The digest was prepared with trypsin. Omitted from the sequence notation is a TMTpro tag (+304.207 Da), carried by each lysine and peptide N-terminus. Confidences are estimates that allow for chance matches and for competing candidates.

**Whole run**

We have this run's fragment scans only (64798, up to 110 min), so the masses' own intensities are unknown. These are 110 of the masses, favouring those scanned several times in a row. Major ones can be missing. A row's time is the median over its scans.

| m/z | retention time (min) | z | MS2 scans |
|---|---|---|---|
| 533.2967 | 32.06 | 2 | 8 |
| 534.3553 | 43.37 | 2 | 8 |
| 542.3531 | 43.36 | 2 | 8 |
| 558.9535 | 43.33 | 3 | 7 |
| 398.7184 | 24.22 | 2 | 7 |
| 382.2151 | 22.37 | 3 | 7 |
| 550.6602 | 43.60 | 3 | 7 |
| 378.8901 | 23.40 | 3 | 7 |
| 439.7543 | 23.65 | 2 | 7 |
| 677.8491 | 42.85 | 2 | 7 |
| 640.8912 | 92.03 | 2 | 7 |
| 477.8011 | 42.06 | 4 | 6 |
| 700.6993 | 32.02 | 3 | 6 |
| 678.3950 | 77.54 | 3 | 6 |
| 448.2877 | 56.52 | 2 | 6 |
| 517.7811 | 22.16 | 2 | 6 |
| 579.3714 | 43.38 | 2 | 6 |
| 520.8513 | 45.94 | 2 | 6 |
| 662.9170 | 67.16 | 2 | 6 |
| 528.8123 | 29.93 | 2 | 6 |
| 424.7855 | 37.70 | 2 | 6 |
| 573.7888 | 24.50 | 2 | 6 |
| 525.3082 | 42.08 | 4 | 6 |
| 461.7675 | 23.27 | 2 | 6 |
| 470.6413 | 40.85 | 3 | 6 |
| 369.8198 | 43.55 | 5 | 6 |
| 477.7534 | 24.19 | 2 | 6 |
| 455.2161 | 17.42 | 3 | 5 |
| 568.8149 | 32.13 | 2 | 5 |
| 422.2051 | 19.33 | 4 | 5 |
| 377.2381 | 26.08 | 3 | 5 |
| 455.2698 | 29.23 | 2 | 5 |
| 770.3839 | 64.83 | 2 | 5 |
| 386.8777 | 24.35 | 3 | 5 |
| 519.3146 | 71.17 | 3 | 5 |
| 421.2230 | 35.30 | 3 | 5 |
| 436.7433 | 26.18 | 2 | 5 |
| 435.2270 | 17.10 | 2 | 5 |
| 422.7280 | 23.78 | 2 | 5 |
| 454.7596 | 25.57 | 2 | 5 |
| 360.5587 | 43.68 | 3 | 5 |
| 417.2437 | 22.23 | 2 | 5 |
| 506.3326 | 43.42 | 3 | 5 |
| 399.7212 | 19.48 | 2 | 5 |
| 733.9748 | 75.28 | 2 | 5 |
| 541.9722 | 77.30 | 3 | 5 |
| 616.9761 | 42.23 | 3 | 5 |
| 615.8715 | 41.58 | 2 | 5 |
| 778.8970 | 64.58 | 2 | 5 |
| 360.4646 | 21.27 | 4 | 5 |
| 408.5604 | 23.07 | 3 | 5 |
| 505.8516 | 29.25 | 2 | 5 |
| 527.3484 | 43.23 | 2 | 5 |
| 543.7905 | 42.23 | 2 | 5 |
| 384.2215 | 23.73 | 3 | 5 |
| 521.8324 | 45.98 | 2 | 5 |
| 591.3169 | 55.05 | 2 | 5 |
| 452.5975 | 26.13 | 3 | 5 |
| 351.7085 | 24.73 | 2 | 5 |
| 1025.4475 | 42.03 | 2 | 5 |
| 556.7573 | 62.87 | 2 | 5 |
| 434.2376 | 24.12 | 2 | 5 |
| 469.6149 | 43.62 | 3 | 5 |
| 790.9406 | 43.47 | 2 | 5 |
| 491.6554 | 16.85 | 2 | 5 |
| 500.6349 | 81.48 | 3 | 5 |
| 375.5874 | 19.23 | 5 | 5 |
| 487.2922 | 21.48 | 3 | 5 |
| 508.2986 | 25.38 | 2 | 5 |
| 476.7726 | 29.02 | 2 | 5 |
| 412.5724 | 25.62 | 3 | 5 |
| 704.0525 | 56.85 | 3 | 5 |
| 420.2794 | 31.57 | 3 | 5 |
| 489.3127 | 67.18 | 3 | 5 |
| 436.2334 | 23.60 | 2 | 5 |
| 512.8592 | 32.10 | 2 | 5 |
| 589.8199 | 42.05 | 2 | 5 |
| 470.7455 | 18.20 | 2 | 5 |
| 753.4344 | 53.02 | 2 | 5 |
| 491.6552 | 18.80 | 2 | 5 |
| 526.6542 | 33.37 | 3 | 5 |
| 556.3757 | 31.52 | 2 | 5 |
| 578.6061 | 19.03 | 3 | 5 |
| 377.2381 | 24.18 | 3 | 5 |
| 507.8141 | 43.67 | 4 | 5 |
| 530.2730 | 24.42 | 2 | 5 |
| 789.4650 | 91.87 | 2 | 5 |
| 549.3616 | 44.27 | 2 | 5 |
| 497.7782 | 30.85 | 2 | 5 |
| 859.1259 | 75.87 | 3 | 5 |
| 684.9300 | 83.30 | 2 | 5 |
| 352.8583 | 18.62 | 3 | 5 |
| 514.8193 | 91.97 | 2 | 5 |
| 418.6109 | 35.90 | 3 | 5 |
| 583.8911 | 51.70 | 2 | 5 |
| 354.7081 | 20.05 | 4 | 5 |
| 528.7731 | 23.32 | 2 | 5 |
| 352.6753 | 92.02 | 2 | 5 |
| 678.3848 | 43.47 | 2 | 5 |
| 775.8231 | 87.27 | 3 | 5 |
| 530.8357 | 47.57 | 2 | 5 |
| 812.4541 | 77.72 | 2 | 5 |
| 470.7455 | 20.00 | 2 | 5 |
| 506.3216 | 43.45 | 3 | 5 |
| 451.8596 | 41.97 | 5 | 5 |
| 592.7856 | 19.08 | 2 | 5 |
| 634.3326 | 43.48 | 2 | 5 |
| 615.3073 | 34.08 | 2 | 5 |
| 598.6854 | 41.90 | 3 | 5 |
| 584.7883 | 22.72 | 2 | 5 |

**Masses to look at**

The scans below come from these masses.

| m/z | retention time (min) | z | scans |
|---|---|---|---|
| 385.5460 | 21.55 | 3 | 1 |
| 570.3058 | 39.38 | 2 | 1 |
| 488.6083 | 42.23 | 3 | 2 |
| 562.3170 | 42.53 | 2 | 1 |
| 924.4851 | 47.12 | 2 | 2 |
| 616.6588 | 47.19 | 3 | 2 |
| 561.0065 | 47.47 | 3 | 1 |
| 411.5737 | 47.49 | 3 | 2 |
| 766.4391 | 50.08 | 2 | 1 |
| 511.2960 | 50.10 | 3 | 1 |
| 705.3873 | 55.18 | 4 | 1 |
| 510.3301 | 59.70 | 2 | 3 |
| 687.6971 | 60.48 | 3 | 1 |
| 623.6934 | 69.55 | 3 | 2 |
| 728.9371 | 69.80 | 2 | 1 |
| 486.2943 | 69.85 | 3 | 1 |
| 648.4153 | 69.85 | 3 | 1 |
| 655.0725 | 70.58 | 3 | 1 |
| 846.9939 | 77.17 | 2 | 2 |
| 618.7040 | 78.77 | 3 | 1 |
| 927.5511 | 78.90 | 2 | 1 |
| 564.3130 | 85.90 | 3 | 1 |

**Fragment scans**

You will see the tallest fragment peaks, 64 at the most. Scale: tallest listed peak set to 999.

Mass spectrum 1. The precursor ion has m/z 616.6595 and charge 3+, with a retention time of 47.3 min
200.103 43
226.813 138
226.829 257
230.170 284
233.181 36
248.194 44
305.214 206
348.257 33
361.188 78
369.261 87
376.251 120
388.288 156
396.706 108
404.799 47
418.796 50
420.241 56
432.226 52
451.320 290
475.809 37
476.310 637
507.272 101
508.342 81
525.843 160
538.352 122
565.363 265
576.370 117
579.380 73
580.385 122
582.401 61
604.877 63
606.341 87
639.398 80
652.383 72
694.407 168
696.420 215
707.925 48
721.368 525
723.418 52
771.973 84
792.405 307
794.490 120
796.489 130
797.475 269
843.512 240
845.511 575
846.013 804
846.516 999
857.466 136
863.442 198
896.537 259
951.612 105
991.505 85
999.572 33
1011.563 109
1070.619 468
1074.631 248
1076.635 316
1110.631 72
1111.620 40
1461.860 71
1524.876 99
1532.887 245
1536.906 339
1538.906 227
Identified fragments: 721.37 is b4 | 792.41 is b5 | 451.32 is y1 | 565.36 is y2 | 305.21 is whole tag | 863.44 is b6 | 694.41 is y3 | 857.47 is y4 | 507.27 is b2 | 606.34 is b3 | 991.51 is b7 | 420.24 is b1
Best candidate: DSVDAAQYENK, near certain, 99%
Probably mixed in: KVDVTGTSK, 3+, precursor 616.39. Ions: 538.35 is y2 | 639.40 is y3 | 696.42 is y4 | 896.54 is y6 | 951.61 is b3 | 1011.56 is y7 | 1110.63 is y8

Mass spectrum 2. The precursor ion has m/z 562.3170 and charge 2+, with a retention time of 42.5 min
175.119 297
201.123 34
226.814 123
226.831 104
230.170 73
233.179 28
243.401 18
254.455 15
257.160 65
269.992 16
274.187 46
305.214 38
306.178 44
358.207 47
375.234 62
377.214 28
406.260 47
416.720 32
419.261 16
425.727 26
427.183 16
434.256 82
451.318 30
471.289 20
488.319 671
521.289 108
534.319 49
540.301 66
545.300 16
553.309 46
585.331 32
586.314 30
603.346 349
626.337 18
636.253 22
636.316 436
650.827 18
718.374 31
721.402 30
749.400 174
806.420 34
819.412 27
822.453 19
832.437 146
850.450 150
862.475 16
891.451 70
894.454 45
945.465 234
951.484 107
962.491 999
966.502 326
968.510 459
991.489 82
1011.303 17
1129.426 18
Identified fragments: 488.32 is y4 | 636.32 is b3 | 603.35 is y5 | 175.12 is y1 | 749.40 is b4 | 850.45 is b5 | 832.44 is b5-H2O | 521.29 is b2 | 257.16 is y2-NH3 | 375.23 is y3 | 358.21 is y3-NH3 | 406.26 is b1 | 553.31 is parent-H2O^2+ | 274.19 is y2 | 305.21 is whole tag | 201.12 is TV internal | 585.33 is y5-H2O | 718.37 is y6 | 721.40 is a4 | 586.31 is y5-NH3 | 471.29 is y4-NH3 | 822.45 is a5
Best candidate: TDDLTVR, near certain, 99%

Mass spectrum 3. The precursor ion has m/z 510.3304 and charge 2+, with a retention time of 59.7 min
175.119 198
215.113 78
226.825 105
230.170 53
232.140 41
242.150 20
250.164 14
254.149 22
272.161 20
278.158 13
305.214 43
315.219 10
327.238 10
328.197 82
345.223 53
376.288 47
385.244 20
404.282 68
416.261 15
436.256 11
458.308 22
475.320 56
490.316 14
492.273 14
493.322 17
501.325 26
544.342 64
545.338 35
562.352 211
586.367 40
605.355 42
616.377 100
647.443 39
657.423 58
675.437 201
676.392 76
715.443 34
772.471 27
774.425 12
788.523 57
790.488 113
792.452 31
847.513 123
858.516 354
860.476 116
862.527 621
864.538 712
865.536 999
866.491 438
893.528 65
Identified fragments: 562.35 is b3 | 675.44 is b4 | 175.12 is y1 | 616.38 is y6 | 328.20 is y3-NH3 | 215.11 is y2-NH3 | 404.28 is b1 | 544.34 is b3-H2O | 657.42 is b4-H2O | 788.52 is b5 | 475.32 is b2 | 345.22 is y3 | 376.29 is a1 | 305.21 is whole tag | 232.14 is y2 | 647.44 is a4 | 545.34 is y5 | 501.33 is parent-H2O^2+ | 254.15 is ASI-H2O internal | 458.31 is y4 | 272.16 is ASI internal | 385.24 is ASII internal
Best candidate: VASIIGR, near certain, 99%

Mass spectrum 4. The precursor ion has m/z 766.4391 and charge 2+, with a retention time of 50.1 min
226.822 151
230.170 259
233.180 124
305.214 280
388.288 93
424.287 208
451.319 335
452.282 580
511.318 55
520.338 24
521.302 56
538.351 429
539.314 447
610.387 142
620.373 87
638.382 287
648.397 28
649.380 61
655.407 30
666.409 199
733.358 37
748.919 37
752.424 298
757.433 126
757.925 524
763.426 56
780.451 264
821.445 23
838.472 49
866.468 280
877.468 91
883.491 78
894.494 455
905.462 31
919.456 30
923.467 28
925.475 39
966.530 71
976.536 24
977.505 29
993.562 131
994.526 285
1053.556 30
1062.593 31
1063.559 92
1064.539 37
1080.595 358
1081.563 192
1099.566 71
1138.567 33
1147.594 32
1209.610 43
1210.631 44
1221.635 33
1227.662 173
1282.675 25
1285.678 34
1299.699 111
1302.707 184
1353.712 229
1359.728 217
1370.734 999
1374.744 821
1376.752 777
Identified fragments: 452.28 is b1 | 757.93 is parent-NH3^2+ | 894.49 is y5 | 539.31 is b2 | 538.35 is y2 | 1080.60 is y7 | 451.32 is y1 | 752.42 is b4 | 638.38 is b3 | 994.53 is b6 | 305.21 is whole tag | 866.47 is b5 | 780.45 is y4 | 424.29 is a1 | 666.41 is y3 | 1081.56 is b7 | 610.39 is a3 | 993.56 is y6 | 757.43 is parent-H2O^2+ | 877.47 is y5-NH3 | 620.37 is b3-H2O | 966.53 is a6 | 649.38 is y3-NH3 | 763.43 is y4-NH3 | 521.30 is b2-H2O | 511.32 is a2 | 838.47 is a5 | 1064.54 is b7-NH3 | 1062.59 is y7-H2O | 1053.56 is a7 | 977.51 is b6-NH3 | 648.40 is y3-H2O | 520.34 is y2-H2O
Best candidate: FSVNNQSK, near certain, 99%

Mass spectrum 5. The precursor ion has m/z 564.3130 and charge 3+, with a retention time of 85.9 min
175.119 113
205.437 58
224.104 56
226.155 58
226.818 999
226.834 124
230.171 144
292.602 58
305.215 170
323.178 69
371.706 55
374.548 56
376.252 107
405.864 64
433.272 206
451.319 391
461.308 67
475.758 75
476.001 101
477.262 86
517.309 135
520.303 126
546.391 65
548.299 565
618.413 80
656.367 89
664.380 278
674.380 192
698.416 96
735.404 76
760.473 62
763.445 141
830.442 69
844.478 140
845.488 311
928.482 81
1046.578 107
Identified fragments: 548.30 is b3 | 664.38 is y6 | 305.22 is whole tag | 763.45 is y7 | 517.31 is y5 | 520.30 is a3 | 175.12 is y1 | 1046.58 is y9 | 477.26 is b2 | 928.48 is b6
Best candidate: N(+0.98)GAPPWVFTLAGR, very likely, 95%

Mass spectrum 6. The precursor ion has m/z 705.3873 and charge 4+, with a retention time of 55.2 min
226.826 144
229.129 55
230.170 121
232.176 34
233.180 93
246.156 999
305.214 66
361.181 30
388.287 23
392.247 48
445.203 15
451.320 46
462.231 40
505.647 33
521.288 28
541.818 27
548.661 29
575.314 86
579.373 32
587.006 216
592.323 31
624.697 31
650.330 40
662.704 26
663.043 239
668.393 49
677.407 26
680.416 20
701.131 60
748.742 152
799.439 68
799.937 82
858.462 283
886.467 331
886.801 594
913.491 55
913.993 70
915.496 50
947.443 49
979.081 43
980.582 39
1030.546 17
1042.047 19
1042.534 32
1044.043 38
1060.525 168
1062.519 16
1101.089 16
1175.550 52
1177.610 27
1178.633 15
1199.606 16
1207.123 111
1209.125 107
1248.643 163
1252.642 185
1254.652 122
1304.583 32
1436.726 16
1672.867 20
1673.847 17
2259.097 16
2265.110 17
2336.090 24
Identified fragments: -
Best candidate: none found

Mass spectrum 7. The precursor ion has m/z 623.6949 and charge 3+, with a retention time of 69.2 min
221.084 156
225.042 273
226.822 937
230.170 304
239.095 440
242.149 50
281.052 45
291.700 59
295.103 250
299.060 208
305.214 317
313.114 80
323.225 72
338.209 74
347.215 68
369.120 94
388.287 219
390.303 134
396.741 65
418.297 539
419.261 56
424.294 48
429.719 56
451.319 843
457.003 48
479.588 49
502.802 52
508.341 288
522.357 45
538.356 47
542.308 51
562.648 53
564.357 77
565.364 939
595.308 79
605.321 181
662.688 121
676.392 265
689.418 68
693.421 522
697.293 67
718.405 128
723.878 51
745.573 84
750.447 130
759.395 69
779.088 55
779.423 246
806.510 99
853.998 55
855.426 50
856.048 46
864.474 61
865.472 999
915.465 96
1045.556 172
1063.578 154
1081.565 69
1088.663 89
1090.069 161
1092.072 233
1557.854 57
Identified fragments: 865.47 is b5 | 565.36 is b2 | 451.32 is y1 | 418.30 is b1 | 693.42 is b3 | 305.21 is whole tag | 676.39 is b3-NH3 | 1045.56 is b7-H2O | 1063.58 is b7 | 390.30 is a1 | 750.45 is b4 | 806.51 is y4 | 347.22 is y3^2+ | 502.80 is y6^2+ | 242.15 is LQ internal
Best candidate: LFQGDPTLQNK, near certain, 99%

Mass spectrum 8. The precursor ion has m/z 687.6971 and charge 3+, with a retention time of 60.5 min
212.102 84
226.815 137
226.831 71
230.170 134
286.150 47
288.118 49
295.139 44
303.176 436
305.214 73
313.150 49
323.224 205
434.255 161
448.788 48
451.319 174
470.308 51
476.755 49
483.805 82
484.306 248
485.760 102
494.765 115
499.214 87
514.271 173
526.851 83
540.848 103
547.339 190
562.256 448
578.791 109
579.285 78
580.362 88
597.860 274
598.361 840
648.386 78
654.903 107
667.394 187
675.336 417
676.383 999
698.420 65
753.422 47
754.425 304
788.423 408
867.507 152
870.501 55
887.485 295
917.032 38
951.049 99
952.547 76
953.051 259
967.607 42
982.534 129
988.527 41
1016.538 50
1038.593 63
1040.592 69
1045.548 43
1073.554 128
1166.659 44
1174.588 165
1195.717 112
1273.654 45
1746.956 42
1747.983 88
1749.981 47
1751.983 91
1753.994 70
Identified fragments: 676.38 is b3 | 562.26 is y5 | 303.18 is y2 | 675.34 is y6 | 788.42 is y7 | 887.49 is b5 | 547.34 is b2 | 1174.59 is b8 | 434.26 is b1 | 1073.55 is y10 | 499.21 is PNTGE internal | 212.10 is PN internal | 648.39 is a3 | 305.21 is whole tag | 1016.54 is y9 | 288.12 is TGE internal | 313.15 is PNT internal | 286.15 is y2-NH3 | 1273.65 is b9 | 295.14 is PNT-H2O internal | 1045.55 is b7 | 988.53 is b6
Best candidate: EIEPNTGEVIIGSDQR, near certain, 99%

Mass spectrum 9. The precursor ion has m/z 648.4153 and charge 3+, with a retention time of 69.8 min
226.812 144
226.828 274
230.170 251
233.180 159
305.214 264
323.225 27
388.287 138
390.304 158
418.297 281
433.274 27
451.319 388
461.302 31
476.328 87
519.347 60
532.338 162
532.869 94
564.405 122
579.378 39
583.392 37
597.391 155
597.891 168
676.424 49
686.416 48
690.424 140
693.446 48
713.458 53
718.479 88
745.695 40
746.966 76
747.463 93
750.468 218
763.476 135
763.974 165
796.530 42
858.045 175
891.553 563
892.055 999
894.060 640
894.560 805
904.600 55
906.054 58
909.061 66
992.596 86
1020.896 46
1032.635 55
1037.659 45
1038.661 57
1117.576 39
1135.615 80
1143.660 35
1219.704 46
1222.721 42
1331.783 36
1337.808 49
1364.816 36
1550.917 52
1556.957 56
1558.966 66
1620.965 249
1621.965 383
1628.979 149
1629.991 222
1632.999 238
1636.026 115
Identified fragments: 451.32 is y1 | 418.30 is b1 | 305.21 is whole tag | 750.47 is y4 | 597.89 is b5^2+ M+1 | 763.97 is y8^2+ M+1 | 390.30 is a1 | 597.39 is b5^2+ | 690.42 is b7^2+ | 763.48 is y8^2+ | 564.41 is y2 | 532.87 is b4^2+ | 747.46 is b8^2+ M+1 | 476.33 is b3^2+ | 992.60 is y6 | 746.97 is b8^2+ | 519.35 is b2 | 676.42 is y3-NH3 | 693.45 is y3
Best candidate: ITKLEGELK, near certain, 99%

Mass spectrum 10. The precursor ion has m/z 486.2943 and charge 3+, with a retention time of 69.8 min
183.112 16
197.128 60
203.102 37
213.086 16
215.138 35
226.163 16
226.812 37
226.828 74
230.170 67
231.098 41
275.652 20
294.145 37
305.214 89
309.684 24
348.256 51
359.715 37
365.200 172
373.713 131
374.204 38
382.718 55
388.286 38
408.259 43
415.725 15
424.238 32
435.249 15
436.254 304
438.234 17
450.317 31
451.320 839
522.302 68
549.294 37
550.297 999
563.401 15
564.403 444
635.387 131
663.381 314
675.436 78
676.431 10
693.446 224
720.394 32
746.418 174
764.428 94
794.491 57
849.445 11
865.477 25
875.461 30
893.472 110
Identified fragments: 550.30 is b2 | 451.32 is y1 | 564.40 is y2 | 663.38 is b3 | 436.25 is b1 | 693.45 is y3 | 746.42 is b4-H2O | 635.39 is a3 | 893.47 is b5 | 764.43 is b4 | 305.21 is whole tag | 675.44 is y3-H2O | 522.30 is a2 | 197.13 is LT-H2O internal | 794.49 is y4 | 408.26 is a1 | 231.10 is TE internal | 203.10 is TE-CO internal | 215.14 is LT internal | 875.46 is b5-H2O | 865.48 is a5 | 213.09 is TE-H2O internal | 226.16 is y1^2+
Best candidate: MNLTELK, very likely, 95%

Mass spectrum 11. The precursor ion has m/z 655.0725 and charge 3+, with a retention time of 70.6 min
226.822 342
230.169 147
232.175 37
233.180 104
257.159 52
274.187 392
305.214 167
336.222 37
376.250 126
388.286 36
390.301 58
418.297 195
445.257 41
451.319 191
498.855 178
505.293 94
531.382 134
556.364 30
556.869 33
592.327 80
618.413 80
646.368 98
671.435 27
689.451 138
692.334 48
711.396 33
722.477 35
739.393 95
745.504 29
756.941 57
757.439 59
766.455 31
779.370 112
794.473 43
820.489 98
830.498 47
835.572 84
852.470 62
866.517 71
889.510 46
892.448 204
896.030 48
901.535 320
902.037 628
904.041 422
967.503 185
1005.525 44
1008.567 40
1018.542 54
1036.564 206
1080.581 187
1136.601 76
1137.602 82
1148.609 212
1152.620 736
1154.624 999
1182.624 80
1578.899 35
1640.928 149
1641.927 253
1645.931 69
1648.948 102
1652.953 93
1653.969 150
Identified fragments: 451.32 is y1 | 1080.58 is b7 | 967.50 is b6 | 498.86 is y3^2+ | 305.21 is whole tag | 376.25 is b1 | 739.39 is b4 | 505.29 is b2 | 592.33 is b3 | 852.47 is b5 | 757.44 is b8^2+ M+1 | 756.94 is b8^2+ | 794.47 is y8^2+ | 711.40 is a4 | 556.87 is y4^2+ M+1 | 556.36 is y4^2+
Best candidate: AESFIDLKK, very likely, 90%
Probably mixed in: LISAMSEVR, 2+, precursor 655.38. Ions: 274.19 is y2 | 531.38 is b2 | 618.41 is b3 | 689.45 is b4 | 692.33 is y6 | 779.37 is y7 | 820.49 is b5 | 892.45 is y8 | 1036.56 is b7

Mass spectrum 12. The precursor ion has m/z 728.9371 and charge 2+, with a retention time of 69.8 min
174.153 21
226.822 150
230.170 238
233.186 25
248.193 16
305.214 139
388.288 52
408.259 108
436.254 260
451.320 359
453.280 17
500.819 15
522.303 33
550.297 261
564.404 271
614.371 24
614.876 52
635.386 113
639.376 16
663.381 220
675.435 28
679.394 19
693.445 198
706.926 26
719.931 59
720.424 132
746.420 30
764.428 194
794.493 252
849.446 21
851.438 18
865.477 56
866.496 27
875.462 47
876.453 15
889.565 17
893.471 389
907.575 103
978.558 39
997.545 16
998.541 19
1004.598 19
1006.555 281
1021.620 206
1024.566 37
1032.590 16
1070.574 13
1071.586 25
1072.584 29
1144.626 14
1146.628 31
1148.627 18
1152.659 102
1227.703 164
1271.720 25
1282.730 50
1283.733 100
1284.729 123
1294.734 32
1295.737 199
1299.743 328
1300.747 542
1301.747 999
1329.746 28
Same neutral mass as scan 10, at another charge and at about the same time. Shared peaks include that scan's b2, b3, b4, b5, y1, y2, y3 and y4.
Identified fragments: 893.47 is b5 | 451.32 is y1 | 1006.56 is b6 | 564.40 is y2 | 550.30 is b2 | 436.25 is b1 | 794.49 is y4 | 663.38 is b3 | 1021.62 is y6 | 693.45 is y3 | 764.43 is b4 | 305.21 is whole tag | 720.42 is parent-NH3^2+ | 635.39 is a3 | 408.26 is a1 | 907.58 is y5 | 719.93 is parent-H2O^2+ | 865.48 is a5 | 875.46 is b5-H2O | 978.56 is a6 | 522.30 is a2 | 746.42 is b4-H2O | 675.44 is y3-H2O | 1004.60 is y6-NH3 | 889.57 is y5-H2O | 876.45 is b5-NH3
Best candidate: MNLTELK, very likely, 95%

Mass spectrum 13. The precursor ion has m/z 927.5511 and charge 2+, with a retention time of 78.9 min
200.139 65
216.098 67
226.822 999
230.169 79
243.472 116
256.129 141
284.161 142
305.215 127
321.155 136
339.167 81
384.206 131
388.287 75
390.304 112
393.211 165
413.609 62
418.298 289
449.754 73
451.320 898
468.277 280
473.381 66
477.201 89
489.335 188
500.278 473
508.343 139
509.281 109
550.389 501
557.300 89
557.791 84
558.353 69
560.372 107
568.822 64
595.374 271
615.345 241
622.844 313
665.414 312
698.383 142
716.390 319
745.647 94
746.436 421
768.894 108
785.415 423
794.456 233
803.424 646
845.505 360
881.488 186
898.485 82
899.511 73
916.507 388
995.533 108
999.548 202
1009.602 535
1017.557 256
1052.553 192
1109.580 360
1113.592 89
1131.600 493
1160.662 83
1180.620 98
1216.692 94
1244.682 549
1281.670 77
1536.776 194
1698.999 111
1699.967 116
Identified fragments: 451.32 is y1 | 1009.60 is y7 | 746.44 is b5 | 845.51 is b6 | 418.30 is b1 | 595.37 is y3 | 489.34 is b2 | 508.34 is y2 | 305.22 is whole tag | 390.30 is a1 | 560.37 is b3 | 1160.66 is b9
Best candidate: IAAAN(+0.98)VPAFVSGK, near certain, 98%

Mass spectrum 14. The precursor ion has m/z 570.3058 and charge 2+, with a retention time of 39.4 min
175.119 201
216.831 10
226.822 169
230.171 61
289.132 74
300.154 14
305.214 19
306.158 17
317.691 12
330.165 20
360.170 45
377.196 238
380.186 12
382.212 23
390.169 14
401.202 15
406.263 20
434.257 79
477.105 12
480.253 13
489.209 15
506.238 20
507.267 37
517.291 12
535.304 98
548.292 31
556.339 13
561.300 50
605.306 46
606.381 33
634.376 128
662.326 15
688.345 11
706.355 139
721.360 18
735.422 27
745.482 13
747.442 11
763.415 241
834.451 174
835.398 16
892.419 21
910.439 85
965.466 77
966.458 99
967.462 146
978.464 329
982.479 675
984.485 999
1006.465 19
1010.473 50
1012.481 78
Identified fragments: 763.42 is b4 | 377.20 is y3 | 175.12 is y1 | 834.45 is b5 | 706.36 is y6 | 634.38 is b3 | 535.30 is b2 | 434.26 is b1 | 289.13 is y2-NH3 | 561.30 is parent-H2O^2+ | 605.31 is y5 | 360.17 is y3-NH3 | 606.38 is a3 | 735.42 is a4 | 330.17 is TVE internal | 406.26 is a1 | 506.24 is y4 | 305.21 is whole tag | 306.16 is y2 | 401.20 is TVEA internal | 489.21 is y4-NH3 | 300.15 is VEA internal | 517.29 is b2-H2O | 688.35 is y6-H2O
Best candidate: ETVEAMR, near certain, 99%

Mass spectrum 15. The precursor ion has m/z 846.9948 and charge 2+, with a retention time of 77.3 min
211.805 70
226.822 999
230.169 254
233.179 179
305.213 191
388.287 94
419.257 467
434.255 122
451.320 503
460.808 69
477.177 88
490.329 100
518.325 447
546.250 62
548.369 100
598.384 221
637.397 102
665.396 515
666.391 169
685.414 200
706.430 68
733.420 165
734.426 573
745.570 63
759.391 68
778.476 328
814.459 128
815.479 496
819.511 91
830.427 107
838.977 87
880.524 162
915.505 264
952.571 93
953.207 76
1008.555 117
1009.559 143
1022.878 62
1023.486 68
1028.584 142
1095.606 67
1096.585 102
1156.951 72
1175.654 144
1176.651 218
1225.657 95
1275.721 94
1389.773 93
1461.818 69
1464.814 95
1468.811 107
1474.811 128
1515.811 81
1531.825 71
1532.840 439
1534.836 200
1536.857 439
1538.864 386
Identified fragments: 665.40 is b3 | 451.32 is y1 | 419.26 is b1 | 518.33 is b2 | 778.48 is b4 | 915.51 is y5 | 598.38 is y2 | 685.41 is y3 | 305.21 is whole tag | 1175.65 is y7 | 1009.56 is b6 M+1 | 1028.58 is y6 | 814.46 is y4 | 1008.56 is b6 | 637.40 is a3 | 490.33 is a2 | 1225.66 is b8-NH3 | 1095.61 is b7
Best candidate: NVFITESFK, near certain, 99%

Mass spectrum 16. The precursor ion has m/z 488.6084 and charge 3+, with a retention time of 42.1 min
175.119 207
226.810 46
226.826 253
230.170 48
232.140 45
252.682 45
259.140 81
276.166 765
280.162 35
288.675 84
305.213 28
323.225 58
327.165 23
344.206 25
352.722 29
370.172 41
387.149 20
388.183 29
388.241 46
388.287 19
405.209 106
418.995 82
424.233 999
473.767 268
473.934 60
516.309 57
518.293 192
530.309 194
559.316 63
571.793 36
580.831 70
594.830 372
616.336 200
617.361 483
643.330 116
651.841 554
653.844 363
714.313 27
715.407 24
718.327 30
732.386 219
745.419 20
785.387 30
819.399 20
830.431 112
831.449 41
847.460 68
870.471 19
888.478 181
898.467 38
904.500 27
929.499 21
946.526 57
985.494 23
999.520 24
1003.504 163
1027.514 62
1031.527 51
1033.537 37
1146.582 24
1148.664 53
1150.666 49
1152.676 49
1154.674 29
Identified fragments: 424.23 is b5^2+ | 276.17 is y2 | 617.36 is y5 | 594.83 is b8^2+ | 473.77 is b6^2+ | 732.39 is y6 | 175.12 is y1 | 616.34 is b3-NH3 | 530.31 is b7^2+ | 518.29 is y4 | 888.48 is y8 | 1003.50 is y9 | 830.43 is b5-NH3 | 405.21 is y3 | 288.68 is b2^2+ | 259.14 is y2-NH3 | 847.46 is b5 | 559.32 is b2-NH3 | 946.53 is b6 | 831.45 is y7 | 280.16 is b2-NH3^2+ | 388.18 is y3-NH3 | 305.21 is whole tag | 715.41 is b4-NH3 | 985.49 is y9-H2O | 929.50 is b6-NH3 | 387.15 is DGVD internal | 870.47 is y8-H2O
Best candidate: RDGVDVIETR, near certain, 99%

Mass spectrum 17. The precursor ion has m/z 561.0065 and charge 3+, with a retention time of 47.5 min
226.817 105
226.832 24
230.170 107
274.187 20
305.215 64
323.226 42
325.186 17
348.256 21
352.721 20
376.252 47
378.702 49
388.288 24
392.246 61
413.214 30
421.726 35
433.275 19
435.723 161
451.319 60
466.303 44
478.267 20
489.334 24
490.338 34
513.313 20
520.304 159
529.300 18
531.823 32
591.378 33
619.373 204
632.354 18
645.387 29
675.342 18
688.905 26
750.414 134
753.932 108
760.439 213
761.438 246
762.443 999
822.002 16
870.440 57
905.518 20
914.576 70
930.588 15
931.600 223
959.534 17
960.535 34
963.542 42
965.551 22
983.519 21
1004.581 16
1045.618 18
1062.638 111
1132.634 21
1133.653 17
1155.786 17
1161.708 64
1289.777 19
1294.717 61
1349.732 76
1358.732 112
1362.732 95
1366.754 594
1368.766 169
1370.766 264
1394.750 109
Identified fragments: 931.60 is y5 | 619.37 is b3 | 520.30 is b2 | 750.41 is b4 | 1062.64 is y6 | 914.58 is y5-NH3 | 1161.71 is y7 | 305.22 is whole tag | 392.25 is b1 | 466.30 is y5^2+ | 591.38 is a3 | 531.82 is y6^2+ | 645.39 is y8^2+ | 352.72 is y3-NH3^2+ | 1289.78 is y8 | 1045.62 is y6-NH3 | 325.19 is PIN internal
Best candidate: SQVMPINKR, near certain, 99%

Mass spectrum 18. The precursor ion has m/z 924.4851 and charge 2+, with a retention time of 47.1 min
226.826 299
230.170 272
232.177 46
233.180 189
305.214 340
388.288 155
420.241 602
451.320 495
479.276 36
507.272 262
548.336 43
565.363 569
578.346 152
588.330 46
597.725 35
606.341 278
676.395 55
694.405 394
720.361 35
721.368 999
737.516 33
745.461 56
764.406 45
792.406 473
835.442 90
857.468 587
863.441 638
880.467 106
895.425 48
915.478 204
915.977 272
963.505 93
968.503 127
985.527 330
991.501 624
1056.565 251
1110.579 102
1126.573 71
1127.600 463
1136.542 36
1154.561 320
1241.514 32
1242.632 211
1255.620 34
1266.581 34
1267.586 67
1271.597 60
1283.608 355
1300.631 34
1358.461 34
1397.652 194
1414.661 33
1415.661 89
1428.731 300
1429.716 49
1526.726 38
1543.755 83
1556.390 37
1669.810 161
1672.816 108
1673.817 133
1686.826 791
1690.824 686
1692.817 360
The same neutral mass as scan 1, in a different charge state and at about the same time. Shared peaks include that scan's b4, b5, b6, b7, y1, y2, y3 and y4.
Identified fragments: 721.37 is b4 | 863.44 is b6 | 991.50 is b7 | 420.24 is b1 | 857.47 is y4 | 565.36 is y2 | 451.32 is y1 | 792.41 is b5 | 1127.60 is y7 | 694.41 is y3 | 1283.61 is b9 | 305.21 is whole tag | 985.53 is y5 | 1154.56 is b8 | 1428.73 is y10 | 606.34 is b3 | 915.98 is parent-NH3^2+ | 507.27 is b2 | 1056.57 is y6 | 1242.63 is y8 | 915.48 is parent-H2O^2+ | 1397.65 is b10 | 578.35 is a3 | 968.50 is y5-NH3 | 1110.58 is y7-NH3 | 963.51 is a7 | 835.44 is a6 | 1126.57 is a8 | 676.40 is y3-H2O | 588.33 is b3-H2O | 764.41 is a5 | 548.34 is y2-NH3 | 479.28 is a2 | 1266.58 is b9-NH3 | 1255.62 is a9
Best candidate: DSVDAAQYENK, near certain, 99%

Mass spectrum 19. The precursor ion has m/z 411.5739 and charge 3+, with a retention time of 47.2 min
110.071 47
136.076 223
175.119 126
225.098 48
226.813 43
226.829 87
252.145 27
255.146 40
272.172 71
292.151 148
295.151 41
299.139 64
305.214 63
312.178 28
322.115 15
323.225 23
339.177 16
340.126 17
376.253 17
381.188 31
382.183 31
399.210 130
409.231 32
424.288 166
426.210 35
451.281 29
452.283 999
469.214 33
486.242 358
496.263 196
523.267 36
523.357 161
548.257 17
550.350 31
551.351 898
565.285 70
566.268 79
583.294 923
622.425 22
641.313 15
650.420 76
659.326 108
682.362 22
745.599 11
Identified fragments: 452.28 is b1 | 583.29 is y5 | 551.35 is b2 | 486.24 is y4 | 424.29 is a1 | 523.36 is a2 | 292.15 is y5^2+ | 399.21 is y3 | 175.12 is y1 | 566.27 is y5-NH3 | 650.42 is b3 | 565.29 is y5-H2O | 305.21 is whole tag | 225.10 is SH internal | 110.07 is imm H | 295.15 is y2-NH3 | 469.21 is y4-NH3 | 382.18 is y3-NH3 | 312.18 is y2 | 682.36 is y6 | 622.43 is a3
Best candidate: FVVPSSHR, near certain, 99%

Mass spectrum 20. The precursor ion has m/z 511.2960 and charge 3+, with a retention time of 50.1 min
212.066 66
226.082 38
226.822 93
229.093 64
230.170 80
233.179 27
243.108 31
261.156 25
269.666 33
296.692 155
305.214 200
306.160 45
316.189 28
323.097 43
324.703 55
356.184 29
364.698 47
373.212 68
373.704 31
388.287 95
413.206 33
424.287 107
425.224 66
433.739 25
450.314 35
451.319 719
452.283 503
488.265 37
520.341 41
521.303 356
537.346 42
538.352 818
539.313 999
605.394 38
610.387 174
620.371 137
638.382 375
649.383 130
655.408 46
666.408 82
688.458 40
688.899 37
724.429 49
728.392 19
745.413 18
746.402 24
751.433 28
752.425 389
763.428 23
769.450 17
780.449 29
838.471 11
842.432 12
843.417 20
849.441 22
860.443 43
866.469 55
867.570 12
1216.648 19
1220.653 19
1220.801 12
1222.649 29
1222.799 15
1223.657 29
Same neutral mass as scan 4, at another charge and at about the same time. The peaks in common include that scan's b2, b3, b4, b5, y1, y2, y3 and y4.
Identified fragments: 539.31 is b2 | 538.35 is y2 | 451.32 is y1 | 452.28 is b1 | 752.43 is b4 | 638.38 is b3 | 521.30 is b2-H2O | 305.21 is whole tag | 610.39 is a3 | 620.37 is b3-H2O | 649.38 is y3-NH3 | 424.29 is a1 | 666.41 is y3 | 229.09 is NN internal | 866.47 is b5 | 324.70 is y3-H2O^2+ | 724.43 is a4 | 520.34 is y2-H2O | 243.11 is NQ internal | 780.45 is y4 | 763.43 is y4-NH3 | 849.44 is b5-NH3 | 838.47 is a5
Best candidate: FSVNNQSK, near certain, 99%

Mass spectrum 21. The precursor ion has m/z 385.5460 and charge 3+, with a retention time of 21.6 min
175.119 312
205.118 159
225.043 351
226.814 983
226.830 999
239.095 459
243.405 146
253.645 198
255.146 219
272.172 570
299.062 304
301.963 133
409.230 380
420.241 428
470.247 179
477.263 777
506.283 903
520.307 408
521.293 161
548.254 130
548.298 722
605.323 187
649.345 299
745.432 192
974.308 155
Identified fragments: 506.28 is y4 | 477.26 is b2 | 548.30 is b3 | 272.17 is y2 | 420.24 is b1 | 520.31 is a3 | 409.23 is y3 | 175.12 is y1 | 649.35 is b4 | 255.15 is y2-NH3 | 253.65 is y4^2+ | 205.12 is y3^2+
Best candidate: DGATPHPR, near certain, 99%

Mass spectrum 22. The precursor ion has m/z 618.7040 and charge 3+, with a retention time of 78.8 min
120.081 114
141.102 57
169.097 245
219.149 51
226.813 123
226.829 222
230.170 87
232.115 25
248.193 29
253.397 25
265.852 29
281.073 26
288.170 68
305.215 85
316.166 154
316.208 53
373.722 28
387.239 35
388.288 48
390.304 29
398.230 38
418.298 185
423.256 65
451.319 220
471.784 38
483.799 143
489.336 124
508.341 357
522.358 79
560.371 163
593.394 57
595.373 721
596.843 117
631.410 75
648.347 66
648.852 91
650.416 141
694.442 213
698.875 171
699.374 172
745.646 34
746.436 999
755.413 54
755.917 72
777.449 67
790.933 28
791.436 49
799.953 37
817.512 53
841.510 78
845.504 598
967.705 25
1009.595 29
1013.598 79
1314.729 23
Same neutral mass as scan 13, at another charge and at about the same time. The peaks in common include that scan's b2, b3, b5, b6, y1, y2, y3 and y7.
Identified fragments: 746.44 is b5 | 595.37 is y3 | 845.50 is b6 | 508.34 is y2 | 169.10 is PA internal | 451.32 is y1 | 694.44 is y4 | 418.30 is b1 | 560.37 is b3 | 316.17 is PAF internal | 489.34 is b2 | 120.08 is imm F | 305.22 is whole tag | 1013.60 is b8 | 841.51 is y5 | 631.41 is b4 | 141.10 is PA-CO internal | 817.51 is a6 | 1009.60 is y7 | 390.30 is a1
Best candidate: IAAAN(+0.98)VPAFVSGK, near certain, 99%

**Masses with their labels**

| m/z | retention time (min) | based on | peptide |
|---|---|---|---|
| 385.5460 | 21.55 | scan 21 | DGATPHPR |
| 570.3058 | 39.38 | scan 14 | ETVEAMR |
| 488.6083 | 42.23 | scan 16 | RDGVDVIETR |
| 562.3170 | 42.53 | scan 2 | TDDLTVR |
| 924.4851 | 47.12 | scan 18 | DSVDAAQYENK |
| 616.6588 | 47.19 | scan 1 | DSVDAAQYENK |
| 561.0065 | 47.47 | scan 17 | SQVMPINKR |
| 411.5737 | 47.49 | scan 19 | FVVPSSHR |
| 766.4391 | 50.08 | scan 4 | FSVNNQSK |
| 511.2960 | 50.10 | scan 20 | FSVNNQSK |
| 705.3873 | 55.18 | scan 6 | unlabelled |
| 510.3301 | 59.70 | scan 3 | VASIIGR |
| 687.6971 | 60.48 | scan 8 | EIEPNTGEVIIGSDQR |
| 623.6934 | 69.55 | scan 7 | LFQGDPTLQNK |
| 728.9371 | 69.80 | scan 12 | MNLTELK |
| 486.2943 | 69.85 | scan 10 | MNLTELK |
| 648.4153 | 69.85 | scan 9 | ITKLEGELK |
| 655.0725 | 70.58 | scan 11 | AESFIDLKK |
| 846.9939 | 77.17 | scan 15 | NVFITESFK |
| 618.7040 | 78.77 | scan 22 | IAAAN(+0.98)VPAFVSGK |
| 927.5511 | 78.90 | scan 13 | IAAAN(+0.98)VPAFVSGK |
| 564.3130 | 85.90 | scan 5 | N(+0.98)GAPPWVFTLAGR |